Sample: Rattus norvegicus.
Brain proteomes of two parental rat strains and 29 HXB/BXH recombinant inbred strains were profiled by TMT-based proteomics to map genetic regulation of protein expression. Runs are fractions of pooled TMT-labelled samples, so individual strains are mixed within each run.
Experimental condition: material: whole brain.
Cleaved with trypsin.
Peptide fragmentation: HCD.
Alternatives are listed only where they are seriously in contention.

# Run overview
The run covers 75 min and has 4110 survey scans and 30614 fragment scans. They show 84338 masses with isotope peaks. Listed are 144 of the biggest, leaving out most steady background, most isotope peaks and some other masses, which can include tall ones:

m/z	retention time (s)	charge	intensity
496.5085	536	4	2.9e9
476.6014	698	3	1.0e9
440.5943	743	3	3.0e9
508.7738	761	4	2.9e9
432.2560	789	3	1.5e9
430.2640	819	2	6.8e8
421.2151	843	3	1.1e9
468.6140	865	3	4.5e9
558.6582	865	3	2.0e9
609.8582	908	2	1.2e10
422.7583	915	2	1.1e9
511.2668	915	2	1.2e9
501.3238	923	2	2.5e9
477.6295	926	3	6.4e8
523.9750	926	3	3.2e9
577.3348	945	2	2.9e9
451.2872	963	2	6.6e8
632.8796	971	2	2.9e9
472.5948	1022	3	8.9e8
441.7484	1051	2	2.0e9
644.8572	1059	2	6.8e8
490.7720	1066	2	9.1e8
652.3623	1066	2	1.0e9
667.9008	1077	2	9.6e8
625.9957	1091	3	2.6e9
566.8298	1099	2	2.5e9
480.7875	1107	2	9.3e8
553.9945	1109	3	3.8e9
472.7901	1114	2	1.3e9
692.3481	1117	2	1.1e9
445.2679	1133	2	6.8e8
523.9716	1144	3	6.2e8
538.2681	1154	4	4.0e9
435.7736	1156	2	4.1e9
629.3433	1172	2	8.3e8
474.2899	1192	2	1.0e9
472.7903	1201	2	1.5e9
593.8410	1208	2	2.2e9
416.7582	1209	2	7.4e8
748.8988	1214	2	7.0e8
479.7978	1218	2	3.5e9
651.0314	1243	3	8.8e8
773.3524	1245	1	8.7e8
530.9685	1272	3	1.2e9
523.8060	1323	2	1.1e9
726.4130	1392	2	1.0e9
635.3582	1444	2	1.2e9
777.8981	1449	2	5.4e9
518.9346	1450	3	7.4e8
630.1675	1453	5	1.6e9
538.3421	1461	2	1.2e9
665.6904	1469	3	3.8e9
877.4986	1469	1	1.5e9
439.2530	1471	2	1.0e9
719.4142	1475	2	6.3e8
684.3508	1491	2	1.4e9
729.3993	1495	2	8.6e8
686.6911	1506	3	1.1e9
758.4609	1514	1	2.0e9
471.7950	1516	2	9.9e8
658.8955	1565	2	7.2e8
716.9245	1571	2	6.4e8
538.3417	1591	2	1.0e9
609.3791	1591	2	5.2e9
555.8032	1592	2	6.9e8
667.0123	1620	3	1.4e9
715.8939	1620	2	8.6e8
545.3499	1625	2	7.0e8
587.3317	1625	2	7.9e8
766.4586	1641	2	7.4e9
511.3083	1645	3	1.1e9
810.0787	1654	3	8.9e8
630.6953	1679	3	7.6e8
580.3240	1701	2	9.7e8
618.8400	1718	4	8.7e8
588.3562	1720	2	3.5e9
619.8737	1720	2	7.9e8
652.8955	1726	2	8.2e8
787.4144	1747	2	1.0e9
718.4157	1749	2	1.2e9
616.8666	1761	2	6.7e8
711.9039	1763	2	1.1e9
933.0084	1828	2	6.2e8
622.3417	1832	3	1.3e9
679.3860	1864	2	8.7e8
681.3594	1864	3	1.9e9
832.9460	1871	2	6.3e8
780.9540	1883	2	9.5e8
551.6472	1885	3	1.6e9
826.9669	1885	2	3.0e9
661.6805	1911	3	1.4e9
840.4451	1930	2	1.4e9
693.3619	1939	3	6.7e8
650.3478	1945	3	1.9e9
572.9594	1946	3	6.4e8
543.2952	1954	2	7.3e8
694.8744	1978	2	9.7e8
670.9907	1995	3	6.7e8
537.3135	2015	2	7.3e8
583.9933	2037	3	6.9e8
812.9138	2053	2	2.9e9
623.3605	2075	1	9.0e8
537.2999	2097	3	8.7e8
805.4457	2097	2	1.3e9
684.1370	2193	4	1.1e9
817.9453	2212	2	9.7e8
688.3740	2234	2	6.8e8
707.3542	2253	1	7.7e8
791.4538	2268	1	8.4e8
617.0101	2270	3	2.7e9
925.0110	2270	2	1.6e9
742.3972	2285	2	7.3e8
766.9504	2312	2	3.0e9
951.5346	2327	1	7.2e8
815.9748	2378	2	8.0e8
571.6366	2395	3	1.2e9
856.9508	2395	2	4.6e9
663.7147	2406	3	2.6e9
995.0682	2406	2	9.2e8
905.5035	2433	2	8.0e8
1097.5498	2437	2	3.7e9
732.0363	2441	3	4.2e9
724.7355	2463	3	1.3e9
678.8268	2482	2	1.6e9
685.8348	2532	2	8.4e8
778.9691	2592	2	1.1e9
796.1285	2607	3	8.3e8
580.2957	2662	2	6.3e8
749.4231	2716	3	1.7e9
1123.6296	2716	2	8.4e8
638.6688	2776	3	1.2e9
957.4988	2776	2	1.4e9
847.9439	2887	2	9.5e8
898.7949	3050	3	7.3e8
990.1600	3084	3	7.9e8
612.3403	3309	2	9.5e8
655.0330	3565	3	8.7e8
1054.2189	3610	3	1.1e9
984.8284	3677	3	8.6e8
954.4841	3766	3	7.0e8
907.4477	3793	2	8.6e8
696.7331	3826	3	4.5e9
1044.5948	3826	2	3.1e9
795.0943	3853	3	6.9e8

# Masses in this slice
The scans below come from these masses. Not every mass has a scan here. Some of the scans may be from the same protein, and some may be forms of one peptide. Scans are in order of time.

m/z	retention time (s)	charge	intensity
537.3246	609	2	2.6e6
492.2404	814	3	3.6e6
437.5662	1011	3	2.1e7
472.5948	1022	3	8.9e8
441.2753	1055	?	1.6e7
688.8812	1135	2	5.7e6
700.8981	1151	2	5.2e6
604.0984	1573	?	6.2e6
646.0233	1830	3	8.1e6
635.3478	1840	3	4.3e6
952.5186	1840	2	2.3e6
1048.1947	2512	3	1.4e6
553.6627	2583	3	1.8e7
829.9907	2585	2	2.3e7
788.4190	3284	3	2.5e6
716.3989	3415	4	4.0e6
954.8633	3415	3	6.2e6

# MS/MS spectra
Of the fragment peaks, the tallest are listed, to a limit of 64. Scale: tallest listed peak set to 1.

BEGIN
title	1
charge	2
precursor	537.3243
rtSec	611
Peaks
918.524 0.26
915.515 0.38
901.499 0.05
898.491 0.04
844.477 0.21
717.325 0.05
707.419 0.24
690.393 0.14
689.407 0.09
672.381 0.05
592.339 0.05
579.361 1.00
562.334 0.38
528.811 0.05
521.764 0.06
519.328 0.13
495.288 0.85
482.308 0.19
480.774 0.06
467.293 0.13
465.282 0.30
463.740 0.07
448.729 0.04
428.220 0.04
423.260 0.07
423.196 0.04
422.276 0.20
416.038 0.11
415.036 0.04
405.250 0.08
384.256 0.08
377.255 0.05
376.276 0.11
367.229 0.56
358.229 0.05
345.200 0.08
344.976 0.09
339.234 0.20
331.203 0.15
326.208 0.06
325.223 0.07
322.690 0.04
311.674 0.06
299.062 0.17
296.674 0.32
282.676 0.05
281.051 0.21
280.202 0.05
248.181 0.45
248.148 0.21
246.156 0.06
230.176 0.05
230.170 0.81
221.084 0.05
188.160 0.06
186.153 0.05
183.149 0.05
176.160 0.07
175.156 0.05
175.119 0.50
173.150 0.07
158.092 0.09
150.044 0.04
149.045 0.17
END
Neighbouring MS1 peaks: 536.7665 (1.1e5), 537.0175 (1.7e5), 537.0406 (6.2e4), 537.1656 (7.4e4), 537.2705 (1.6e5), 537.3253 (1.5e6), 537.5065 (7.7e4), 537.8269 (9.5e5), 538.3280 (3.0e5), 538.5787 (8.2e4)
Peptide matches:
* [+229.1629]-HQPPPIR: almost certain, 98%
Labelled peaks: 175.119 = y1; 482.308 = y4; 579.361 = y5; 707.419 = y6; 367.229 = b1; 495.288 = b2; 592.339 = b3; 345.200 = b4++; 158.092 = y1-NH3; 465.282 = y4-NH3; 562.334 = y5-NH3; 690.393 = y6-NH3; 339.234 = a1; 467.293 = a2; 528.811 = precursor-NH3++; 405.250 = PPPI internal; 230.170 = intact tag

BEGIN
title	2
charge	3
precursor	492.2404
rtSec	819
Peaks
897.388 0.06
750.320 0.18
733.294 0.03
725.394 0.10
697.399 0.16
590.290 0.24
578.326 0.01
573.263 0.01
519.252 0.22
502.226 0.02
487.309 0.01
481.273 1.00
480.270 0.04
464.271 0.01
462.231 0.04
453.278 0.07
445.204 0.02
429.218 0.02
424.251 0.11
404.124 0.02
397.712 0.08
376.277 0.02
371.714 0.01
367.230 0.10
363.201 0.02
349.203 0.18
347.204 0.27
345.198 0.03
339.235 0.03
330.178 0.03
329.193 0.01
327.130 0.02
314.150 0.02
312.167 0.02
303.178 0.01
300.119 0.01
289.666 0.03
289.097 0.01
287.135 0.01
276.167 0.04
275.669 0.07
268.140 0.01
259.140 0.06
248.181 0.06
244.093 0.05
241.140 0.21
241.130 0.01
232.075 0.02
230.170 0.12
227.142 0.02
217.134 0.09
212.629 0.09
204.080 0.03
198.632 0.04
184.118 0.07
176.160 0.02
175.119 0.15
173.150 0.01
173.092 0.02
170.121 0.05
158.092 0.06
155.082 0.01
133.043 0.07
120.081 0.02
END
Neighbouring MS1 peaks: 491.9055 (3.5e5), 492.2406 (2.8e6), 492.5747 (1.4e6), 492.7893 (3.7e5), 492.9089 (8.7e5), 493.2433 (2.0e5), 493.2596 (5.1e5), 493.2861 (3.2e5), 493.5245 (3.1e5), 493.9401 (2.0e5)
Peptide matches:
* [+229.1629]-HGGPFC[+57.0215]AGDATR: almost certain, 99%
Labelled peaks: 175.119 = y1; 276.167 = y2; 347.204 = y3; 462.231 = y4; 519.252 = y5; 590.290 = y6; 750.320 = y7; 897.388 = y8; 367.230 = b1; 184.118 = b1++; 424.251 = b2; 212.629 = b2++; 481.273 = b3; 241.140 = b3++; 578.326 = b4; 289.666 = b4++; 725.394 = b5; 363.201 = b5++; 158.092 = y1-NH3; 259.140 = y2-NH3; 329.193 = y3-H2O; 330.178 = y3-NH3; 445.204 = y4-NH3; 502.226 = y5-NH3; 573.263 = y6-NH3; 287.135 = y6-NH3++; 733.294 = y7-NH3; 339.235 = a1; 453.278 = a3; 697.399 = a5; 155.082 = GP internal; 173.092 = AT internal; 204.080 = C[+57.0215]A-CO internal; 232.075 = C[+57.0215]A internal; 244.093 = AGD internal; 289.097 = C[+57.0215]AG internal; 404.124 = C[+57.0215]AGD internal; 120.081 = Imm-F; 133.043 = Imm-C(cam); 230.170 = intact tag

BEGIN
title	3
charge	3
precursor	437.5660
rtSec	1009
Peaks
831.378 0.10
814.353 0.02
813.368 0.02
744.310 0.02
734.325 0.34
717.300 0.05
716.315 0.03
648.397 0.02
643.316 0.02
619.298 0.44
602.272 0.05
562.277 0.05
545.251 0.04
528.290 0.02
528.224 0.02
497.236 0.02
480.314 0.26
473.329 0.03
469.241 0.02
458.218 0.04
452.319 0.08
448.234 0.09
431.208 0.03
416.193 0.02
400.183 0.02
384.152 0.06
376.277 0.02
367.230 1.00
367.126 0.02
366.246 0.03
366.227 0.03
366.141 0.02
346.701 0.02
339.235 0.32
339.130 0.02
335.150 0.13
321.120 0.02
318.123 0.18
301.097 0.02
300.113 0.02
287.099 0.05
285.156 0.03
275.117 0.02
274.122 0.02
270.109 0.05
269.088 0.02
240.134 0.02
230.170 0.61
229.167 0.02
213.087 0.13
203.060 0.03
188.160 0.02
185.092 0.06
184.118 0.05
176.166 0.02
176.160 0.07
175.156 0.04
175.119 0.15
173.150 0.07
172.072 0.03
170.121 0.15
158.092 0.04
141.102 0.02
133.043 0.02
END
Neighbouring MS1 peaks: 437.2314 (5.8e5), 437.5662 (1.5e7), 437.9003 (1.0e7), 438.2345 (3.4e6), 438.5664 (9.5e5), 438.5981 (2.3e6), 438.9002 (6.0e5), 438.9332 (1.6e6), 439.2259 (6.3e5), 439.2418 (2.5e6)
Peptide matches:
* [+229.1629]-HLPDGNIC[+57.0215]R: almost certain, 99%
Labelled peaks: 175.119 = y1; 335.150 = y2; 448.234 = y3; 562.277 = y4; 619.298 = y5; 734.325 = y6; 831.378 = y7; 416.193 = y7++; 367.230 = b1; 184.118 = b1++; 480.314 = b2; 346.701 = b4++; 158.092 = y1-NH3; 318.123 = y2-NH3; 431.208 = y3-NH3; 545.251 = y4-NH3; 602.272 = y5-NH3; 716.315 = y6-H2O; 717.300 = y6-NH3; 813.368 = y7-H2O; 814.353 = y7-NH3; 339.235 = a1; 452.319 = a2; 172.072 = GN internal; 185.092 = PD-CO internal; 213.087 = PD internal; 270.109 = PDG internal; 274.122 = IC[+57.0215] internal; 285.156 = GNI internal; 287.099 = DGN internal; 384.152 = PDGN internal; 400.183 = DGNI internal; 497.236 = PDGNI internal; 133.043 = Imm-C(cam); 230.170 = intact tag

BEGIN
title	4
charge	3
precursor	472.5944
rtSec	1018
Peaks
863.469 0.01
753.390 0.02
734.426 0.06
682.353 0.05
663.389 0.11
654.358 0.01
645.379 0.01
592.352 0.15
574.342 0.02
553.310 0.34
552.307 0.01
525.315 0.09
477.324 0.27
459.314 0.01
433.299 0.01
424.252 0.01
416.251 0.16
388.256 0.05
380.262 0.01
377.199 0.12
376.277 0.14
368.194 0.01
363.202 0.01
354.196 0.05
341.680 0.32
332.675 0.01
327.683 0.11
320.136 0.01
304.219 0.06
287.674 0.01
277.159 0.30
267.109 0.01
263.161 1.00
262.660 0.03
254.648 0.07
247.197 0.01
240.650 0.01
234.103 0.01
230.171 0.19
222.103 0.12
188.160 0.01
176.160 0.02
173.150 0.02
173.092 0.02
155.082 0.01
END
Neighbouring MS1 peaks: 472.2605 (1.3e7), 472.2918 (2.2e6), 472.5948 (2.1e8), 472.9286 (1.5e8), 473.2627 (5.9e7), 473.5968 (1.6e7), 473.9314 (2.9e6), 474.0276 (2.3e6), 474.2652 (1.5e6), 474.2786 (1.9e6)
Peptide matches:
* [+229.1629]-WHEAADTK[+229.1629]: almost certain, 99%
Labelled peaks: 376.277 = y1; 477.324 = y2; 592.352 = y3; 663.389 = y4; 734.426 = y5; 863.469 = y6; 416.251 = b1; 553.310 = b2; 277.159 = b2++; 682.353 = b3; 341.680 = b3++; 753.390 = b4; 377.199 = b4++; 459.314 = y2-H2O; 574.342 = y3-H2O; 287.674 = y3-H2O++; 645.379 = y4-H2O; 332.675 = b3-H2O++; 368.194 = b4-H2O++; 388.256 = a1; 525.315 = a2; 654.358 = a3; 267.109 = HE internal; 230.171 = intact tag

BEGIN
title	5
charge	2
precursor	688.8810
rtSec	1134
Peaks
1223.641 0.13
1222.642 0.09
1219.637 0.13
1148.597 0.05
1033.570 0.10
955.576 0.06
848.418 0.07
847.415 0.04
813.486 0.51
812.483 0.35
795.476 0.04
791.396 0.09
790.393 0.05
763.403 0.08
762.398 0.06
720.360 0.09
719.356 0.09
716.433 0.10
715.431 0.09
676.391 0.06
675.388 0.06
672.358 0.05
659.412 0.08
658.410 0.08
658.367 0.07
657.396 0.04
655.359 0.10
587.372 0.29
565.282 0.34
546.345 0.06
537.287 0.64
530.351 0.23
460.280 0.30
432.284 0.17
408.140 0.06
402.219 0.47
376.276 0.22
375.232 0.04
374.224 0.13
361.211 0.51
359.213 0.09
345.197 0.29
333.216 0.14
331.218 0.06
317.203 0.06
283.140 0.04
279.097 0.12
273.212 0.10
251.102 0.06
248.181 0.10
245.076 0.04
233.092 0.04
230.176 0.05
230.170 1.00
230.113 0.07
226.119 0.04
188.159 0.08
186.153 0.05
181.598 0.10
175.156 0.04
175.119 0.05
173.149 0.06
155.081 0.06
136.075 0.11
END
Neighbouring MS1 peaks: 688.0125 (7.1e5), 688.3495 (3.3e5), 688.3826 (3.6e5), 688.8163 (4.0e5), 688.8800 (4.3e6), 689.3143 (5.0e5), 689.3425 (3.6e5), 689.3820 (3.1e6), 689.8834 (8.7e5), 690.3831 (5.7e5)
Peptide matches:
* [+229.1629]-DGYPGAGPGK[+229.1629]: almost certain, 99%
Labelled peaks: 376.276 = y1; 530.351 = y3; 587.372 = y4; 658.410 = y5; 715.431 = y6; 812.483 = y7; 345.197 = b1; 402.219 = b2; 565.282 = b3; 719.356 = b5; 790.393 = b6; 847.415 = b7; 317.203 = a1; 374.224 = a2; 537.287 = a3; 762.398 = a6; 226.119 = PGA internal; 283.140 = PGAG internal; 136.075 = Imm-Y; 230.170 = intact tag

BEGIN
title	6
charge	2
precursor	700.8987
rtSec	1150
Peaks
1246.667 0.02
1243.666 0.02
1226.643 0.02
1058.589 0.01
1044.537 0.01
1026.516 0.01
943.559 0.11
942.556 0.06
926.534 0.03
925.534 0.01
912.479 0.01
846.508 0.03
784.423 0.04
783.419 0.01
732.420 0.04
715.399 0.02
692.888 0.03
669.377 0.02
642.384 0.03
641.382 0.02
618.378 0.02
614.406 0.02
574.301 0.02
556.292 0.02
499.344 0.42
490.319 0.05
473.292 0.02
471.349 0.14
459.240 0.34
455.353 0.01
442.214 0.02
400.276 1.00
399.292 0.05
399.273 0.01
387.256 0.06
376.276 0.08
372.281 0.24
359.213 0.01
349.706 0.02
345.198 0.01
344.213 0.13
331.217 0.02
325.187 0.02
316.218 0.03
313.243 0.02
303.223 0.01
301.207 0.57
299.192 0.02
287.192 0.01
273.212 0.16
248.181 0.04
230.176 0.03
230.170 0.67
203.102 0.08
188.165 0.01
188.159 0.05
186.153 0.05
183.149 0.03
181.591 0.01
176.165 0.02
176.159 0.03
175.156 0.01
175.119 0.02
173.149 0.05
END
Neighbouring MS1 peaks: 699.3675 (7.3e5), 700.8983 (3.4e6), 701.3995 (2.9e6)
Peptide matches:
* [+229.1629]-NDPLNQNK[+229.1629]: almost certain, 99%
Labelled peaks: 376.276 = y1; 490.319 = y2; 618.378 = y3; 732.420 = y4; 942.556 = y6; 344.213 = b1; 459.240 = b2; 556.292 = b3; 669.377 = b4; 783.419 = b5; 473.292 = y2-NH3; 715.399 = y4-NH3; 925.534 = y6-NH3; 442.214 = b2-NH3; 316.218 = a1; 641.382 = a4; 230.170 = intact tag

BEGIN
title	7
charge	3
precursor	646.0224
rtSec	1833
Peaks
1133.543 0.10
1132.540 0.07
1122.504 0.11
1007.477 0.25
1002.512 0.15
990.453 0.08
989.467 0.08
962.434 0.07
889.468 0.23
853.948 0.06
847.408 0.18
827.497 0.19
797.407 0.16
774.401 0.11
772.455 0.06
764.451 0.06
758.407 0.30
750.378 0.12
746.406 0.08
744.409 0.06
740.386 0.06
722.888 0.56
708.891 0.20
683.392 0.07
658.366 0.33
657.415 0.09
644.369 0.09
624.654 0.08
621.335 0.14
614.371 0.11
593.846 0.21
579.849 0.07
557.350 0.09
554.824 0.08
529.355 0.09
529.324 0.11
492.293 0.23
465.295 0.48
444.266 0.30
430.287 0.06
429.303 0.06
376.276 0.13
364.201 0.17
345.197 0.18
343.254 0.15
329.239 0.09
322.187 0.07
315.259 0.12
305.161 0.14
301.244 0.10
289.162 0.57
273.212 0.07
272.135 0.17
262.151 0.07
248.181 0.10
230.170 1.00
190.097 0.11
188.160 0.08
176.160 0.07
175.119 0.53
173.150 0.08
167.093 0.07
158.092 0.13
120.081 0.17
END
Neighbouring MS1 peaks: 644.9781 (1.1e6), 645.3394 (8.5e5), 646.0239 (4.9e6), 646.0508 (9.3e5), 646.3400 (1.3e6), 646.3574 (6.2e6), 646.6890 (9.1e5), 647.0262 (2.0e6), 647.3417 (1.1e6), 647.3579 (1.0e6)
Peptide matches:
* [+229.1629]-INK[+229.1629]DQEEEAVFR: almost certain, 99%
Labelled peaks: 175.119 = y1; 322.187 = y2; 492.293 = y4; 621.335 = y5; 750.378 = y6; 1007.477 = y8; 1122.504 = y9; 740.386 = y10++; 797.407 = y11++; 343.254 = b1; 465.295 = b4++; 529.324 = b5++; 593.846 = b6++; 658.366 = b7++; 722.888 = b8++; 758.407 = b9++; 158.092 = y1-NH3; 305.161 = y2-NH3; 989.467 = y8-H2O; 990.453 = y8-NH3; 315.259 = a1; 429.303 = a2; 120.081 = Imm-F; 230.170 = intact tag

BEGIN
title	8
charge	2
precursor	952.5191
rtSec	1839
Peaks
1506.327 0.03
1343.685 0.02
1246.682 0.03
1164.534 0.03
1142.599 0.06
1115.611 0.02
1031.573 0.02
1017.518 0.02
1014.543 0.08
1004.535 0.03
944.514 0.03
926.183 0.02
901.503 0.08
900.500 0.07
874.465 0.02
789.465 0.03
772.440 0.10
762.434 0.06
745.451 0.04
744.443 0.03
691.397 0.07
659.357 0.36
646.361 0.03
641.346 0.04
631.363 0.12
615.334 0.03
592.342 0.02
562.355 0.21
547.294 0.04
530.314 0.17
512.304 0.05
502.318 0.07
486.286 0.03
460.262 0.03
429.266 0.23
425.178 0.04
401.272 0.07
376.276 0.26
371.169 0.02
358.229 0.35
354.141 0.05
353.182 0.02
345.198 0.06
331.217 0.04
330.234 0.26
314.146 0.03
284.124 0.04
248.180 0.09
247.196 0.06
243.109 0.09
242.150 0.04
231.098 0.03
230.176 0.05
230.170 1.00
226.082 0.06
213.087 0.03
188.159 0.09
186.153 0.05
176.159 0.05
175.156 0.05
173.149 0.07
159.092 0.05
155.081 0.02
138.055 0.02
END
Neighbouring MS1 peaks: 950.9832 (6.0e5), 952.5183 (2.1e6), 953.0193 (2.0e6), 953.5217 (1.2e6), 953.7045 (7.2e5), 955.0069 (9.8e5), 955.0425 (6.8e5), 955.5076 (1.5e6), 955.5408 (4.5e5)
Peptide matches:
* [+229.1629]-QATELQNQAEWK[+229.1629]: almost certain, 99%
Labelled peaks: 376.276 = y1; 562.355 = y2; 691.397 = y3; 762.434 = y4; 1004.535 = y6; 358.229 = b1; 429.266 = b2; 530.314 = b3; 659.357 = b4; 772.440 = b5; 900.500 = b6; 1014.543 = b7; 1142.599 = b8; 512.304 = b3-H2O; 641.346 = b4-H2O; 330.234 = a1; 401.272 = a2; 502.318 = a3; 631.363 = a4; 744.443 = a5; 213.087 = TE-H2O internal; 231.098 = TE internal; 242.150 = LQ internal; 243.109 = QN internal; 314.146 = NQA internal; 371.169 = QNQ internal; 159.092 = Imm-W; 230.170 = intact tag; 901.503 = b6 13C

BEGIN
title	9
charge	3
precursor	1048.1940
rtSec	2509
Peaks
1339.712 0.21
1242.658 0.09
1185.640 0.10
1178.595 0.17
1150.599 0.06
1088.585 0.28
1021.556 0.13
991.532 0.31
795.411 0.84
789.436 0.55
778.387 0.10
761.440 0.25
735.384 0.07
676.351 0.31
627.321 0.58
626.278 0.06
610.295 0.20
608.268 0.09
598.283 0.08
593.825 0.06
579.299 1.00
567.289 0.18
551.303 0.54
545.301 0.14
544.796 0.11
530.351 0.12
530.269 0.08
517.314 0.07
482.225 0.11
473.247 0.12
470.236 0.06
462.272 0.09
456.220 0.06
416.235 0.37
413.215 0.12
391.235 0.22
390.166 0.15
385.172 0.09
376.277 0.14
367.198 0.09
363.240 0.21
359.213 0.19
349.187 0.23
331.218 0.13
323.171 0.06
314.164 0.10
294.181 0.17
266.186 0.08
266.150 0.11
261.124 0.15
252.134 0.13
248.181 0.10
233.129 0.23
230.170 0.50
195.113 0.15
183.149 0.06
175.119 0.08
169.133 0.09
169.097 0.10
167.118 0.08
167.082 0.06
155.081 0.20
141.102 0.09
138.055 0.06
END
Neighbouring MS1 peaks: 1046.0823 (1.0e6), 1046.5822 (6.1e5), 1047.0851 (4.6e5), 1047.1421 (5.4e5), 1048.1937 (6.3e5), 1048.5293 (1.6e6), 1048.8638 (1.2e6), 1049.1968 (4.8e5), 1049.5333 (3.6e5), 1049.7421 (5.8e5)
Peptide matches:
* [+229.1629]-EGYPLPYEPPATDGSPGPPPVPAPGPGSGR: almost certain, 99%
Labelled peaks: 175.119 = y1; 473.247 = y5; 530.269 = y6; 627.321 = y7; 314.164 = y7++; 795.411 = y9; 991.532 = y11; 1088.585 = y12; 544.796 = y12++; 1185.640 = y13; 1242.658 = y14; 1339.712 = y15; 359.213 = b1; 416.235 = b2; 579.299 = b3; 676.351 = b4; 789.436 = b5; 1178.595 = b8; 456.220 = y5-NH3; 610.295 = y7-NH3; 778.387 = y9-NH3; 331.218 = a1; 551.303 = a3; 761.440 = a5; 1150.599 = a8; 141.102 = PA-CO internal; 155.081 = PG internal; 167.118 = PP-CO internal; 169.097 = PA internal; 195.113 = PP internal; 233.129 = YP-CO internal; 252.134 = PGP internal; 261.124 = YP internal; 266.150 = PPA internal; 294.181 = PPV internal; 323.171 = PAPG internal; 349.187 = PGPP internal; 367.198 = PPAT internal; 385.172 = PATD internal; 390.166 = PYE internal; 391.235 = PPPV internal; 462.272 = PPVPA internal; 482.225 = PPATD internal; 230.170 = intact tag; 545.301 = y12++ 13C

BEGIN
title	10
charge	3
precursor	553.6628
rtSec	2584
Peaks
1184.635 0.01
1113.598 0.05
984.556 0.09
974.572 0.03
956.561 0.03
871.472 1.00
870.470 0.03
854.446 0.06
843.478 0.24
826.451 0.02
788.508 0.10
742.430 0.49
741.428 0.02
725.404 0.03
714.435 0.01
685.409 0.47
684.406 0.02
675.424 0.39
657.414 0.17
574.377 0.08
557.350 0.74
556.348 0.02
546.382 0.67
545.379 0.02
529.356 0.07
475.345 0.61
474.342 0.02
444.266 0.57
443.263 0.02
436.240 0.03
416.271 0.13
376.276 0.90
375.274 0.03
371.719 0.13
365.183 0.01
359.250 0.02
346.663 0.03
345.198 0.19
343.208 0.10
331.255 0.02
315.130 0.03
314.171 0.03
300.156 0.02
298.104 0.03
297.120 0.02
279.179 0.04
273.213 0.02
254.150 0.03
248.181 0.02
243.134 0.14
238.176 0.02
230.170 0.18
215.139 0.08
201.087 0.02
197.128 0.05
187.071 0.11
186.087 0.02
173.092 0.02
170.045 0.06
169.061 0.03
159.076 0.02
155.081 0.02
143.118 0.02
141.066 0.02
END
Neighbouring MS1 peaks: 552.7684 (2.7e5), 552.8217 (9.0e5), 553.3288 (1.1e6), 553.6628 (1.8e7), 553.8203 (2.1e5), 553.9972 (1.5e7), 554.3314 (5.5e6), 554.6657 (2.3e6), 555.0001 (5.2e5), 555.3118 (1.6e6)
Peptide matches:
* [+229.1629]-DVLQGELEAVK[+229.1629]: almost certain, 99%
Labelled peaks: 376.276 = y1; 475.345 = y2; 238.176 = y2++; 546.382 = y3; 675.424 = y4; 788.508 = y5; 974.572 = y7; 345.198 = b1; 444.266 = b2; 557.350 = b3; 685.409 = b4; 742.430 = b5; 871.472 = b6; 984.556 = b7; 1113.598 = b8; 1184.635 = b9; 359.250 = y1-NH3; 657.414 = y4-H2O; 956.561 = y7-H2O; 725.404 = b5-NH3; 854.446 = b6-NH3; 416.271 = a2; 529.356 = a3; 714.435 = a5; 843.478 = a6; 159.076 = GE-CO internal; 169.061 = GE-H2O internal; 173.092 = EA-CO internal; 186.087 = QG internal; 187.071 = GE internal; 201.087 = EA internal; 215.139 = EL-CO internal; 243.134 = EL internal; 297.120 = QGE-H2O internal; 300.156 = GEL internal; 314.171 = LEA internal; 315.130 = QGE internal; 230.170 = intact tag

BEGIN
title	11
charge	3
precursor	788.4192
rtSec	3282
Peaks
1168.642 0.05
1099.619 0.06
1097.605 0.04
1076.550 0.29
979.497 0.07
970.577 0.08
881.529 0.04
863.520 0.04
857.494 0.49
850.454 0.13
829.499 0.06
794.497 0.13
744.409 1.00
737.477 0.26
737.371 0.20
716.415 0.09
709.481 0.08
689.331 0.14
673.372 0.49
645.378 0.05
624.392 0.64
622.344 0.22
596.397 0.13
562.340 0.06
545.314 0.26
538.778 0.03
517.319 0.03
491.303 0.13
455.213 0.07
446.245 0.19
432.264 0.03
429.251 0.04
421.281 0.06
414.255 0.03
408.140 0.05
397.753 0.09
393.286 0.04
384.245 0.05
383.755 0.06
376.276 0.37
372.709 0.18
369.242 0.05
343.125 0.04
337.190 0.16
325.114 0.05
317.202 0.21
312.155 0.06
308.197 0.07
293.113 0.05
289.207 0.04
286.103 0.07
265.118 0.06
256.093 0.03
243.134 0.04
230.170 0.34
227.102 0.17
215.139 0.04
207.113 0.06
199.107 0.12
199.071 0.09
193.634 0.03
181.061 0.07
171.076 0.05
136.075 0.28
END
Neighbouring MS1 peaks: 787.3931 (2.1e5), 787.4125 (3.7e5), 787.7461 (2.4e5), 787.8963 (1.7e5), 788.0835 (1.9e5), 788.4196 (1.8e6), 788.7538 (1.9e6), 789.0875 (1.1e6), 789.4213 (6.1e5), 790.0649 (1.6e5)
Peptide matches:
* [+229.1629]-SEVQAIIESTPELDMDK[+229.1629]: almost certain, 99%
Labelled peaks: 376.276 = y1; 491.303 = y2; 622.344 = y3; 737.371 = y4; 850.454 = y5; 979.497 = y6; 1076.550 = y7; 538.778 = y7++; 317.202 = b1; 446.245 = b2; 545.314 = b3; 673.372 = b4; 744.409 = b5; 857.494 = b6; 970.577 = b7; 1099.619 = b8; 1168.642 = b9-H2O; 289.207 = a1; 517.319 = a3; 645.378 = a4; 716.415 = a5; 829.499 = a6; 199.107 = TP internal; 215.139 = IE-CO internal; 227.102 = PE internal; 243.134 = IE internal; 455.213 = PELD internal; 230.170 = intact tag

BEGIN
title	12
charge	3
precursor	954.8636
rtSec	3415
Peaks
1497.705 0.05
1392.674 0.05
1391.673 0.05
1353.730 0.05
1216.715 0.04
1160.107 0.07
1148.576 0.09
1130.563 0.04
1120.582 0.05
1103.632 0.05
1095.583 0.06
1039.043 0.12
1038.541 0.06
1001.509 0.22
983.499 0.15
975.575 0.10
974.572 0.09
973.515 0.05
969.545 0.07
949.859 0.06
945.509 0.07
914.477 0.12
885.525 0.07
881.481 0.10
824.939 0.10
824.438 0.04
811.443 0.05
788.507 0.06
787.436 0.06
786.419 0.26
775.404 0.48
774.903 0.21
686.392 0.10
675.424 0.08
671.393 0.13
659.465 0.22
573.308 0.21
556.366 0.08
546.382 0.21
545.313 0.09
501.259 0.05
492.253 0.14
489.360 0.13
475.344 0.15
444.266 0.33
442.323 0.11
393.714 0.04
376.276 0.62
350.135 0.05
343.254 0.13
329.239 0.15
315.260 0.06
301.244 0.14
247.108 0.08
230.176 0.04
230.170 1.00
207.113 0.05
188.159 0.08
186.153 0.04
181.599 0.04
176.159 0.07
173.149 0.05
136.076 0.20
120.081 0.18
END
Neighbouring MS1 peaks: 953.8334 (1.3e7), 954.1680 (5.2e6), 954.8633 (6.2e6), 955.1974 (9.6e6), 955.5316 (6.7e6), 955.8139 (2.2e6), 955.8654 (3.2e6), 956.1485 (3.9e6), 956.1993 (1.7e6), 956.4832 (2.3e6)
Against scan 10, the neutral mass is about 1203.60 Da heavier. Shared peaks include scan 10's y1, y2, y3, y4, y5 and y7.
Peptide matches:
* [+229.1629]-VDELTC[+57.0215]EK[+229.1629]DVLQGELEAVK[+229.1629]: almost certain, 99%
Labelled peaks: 376.276 = y1; 475.344 = y2; 546.382 = y3; 675.424 = y4; 788.507 = y5; 974.572 = y7; 329.239 = b1; 444.266 = b2; 573.308 = b3; 686.392 = b4; 787.436 = b5; 774.903 = b9++; 824.438 = b10++; 973.515 = b13++; 885.525 = y12-NH3++; 301.244 = a1; 545.313 = a3; 230.170 = intact tag; 975.575 = y7 13C

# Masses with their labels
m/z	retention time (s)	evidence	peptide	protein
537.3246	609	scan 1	[+229.1629]-HQPPPIR	Crmp1
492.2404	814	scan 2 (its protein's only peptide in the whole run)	[+229.1629]-HGGPFC[+57.0215]AGDATR	Cfp (rests on one peptide)
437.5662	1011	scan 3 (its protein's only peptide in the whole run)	[+229.1629]-HLPDGNIC[+57.0215]R	Bphl (rests on one peptide)
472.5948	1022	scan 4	[+229.1629]-WHEAADTK[+229.1629]	Crmp1
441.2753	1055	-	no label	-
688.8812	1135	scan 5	[+229.1629]-DGYPGAGPGK[+229.1629]	Dlgap3
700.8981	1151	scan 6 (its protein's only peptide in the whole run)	[+229.1629]-NDPLNQNK[+229.1629]	RCG46680, isoform CRA_b (A6IY09) (rests on one peptide)
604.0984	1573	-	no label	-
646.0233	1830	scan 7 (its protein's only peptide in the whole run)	[+229.1629]-INK[+229.1629]DQEEEAVFR	Engase (rests on one peptide)
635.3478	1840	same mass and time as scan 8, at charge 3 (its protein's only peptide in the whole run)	[+229.1629]-QATELQNQAEWK[+229.1629]	Wdr91 (rests on one peptide)
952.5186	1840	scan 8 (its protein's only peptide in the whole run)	[+229.1629]-QATELQNQAEWK[+229.1629]	Wdr91 (rests on one peptide)
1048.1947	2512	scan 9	[+229.1629]-EGYPLPYEPPATDGSPGPPPVPAPGPGSGR	Dlgap3
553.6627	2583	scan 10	[+229.1629]-DVLQGELEAVK[+229.1629]	Spag9
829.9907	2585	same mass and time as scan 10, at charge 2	[+229.1629]-DVLQGELEAVK[+229.1629]	Spag9
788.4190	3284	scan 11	[+229.1629]-SEVQAIIESTPELDMDK[+229.1629]	Spag9
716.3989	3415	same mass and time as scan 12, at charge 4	[+229.1629]-VDELTC[+57.0215]EK[+229.1629]DVLQGELEAVK[+229.1629]	Spag9
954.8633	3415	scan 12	[+229.1629]-VDELTC[+57.0215]EK[+229.1629]DVLQGELEAVK[+229.1629]	Spag9

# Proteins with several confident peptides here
- Scans 1 and 4: 2 peptides of Dihydropyrimidinase-related protein 1 (Crmp1, Q62950). These scans cover residues 123-130 and 526-532 of its 572 residues.
- Scans 5 and 9: 2 peptides of Disks large-associated protein 3 (Dlgap3, P97838). These scans cover residues 340-349 and 739-768 of its 977 residues.
- Scans 10, 11 and 12: 3 peptides of C-Jun-amino-terminal kinase-interacting protein 4 (Spag9, A0A0G2K6E8). These scans cover residues 339-355 and 442-460 of its 1352 residues.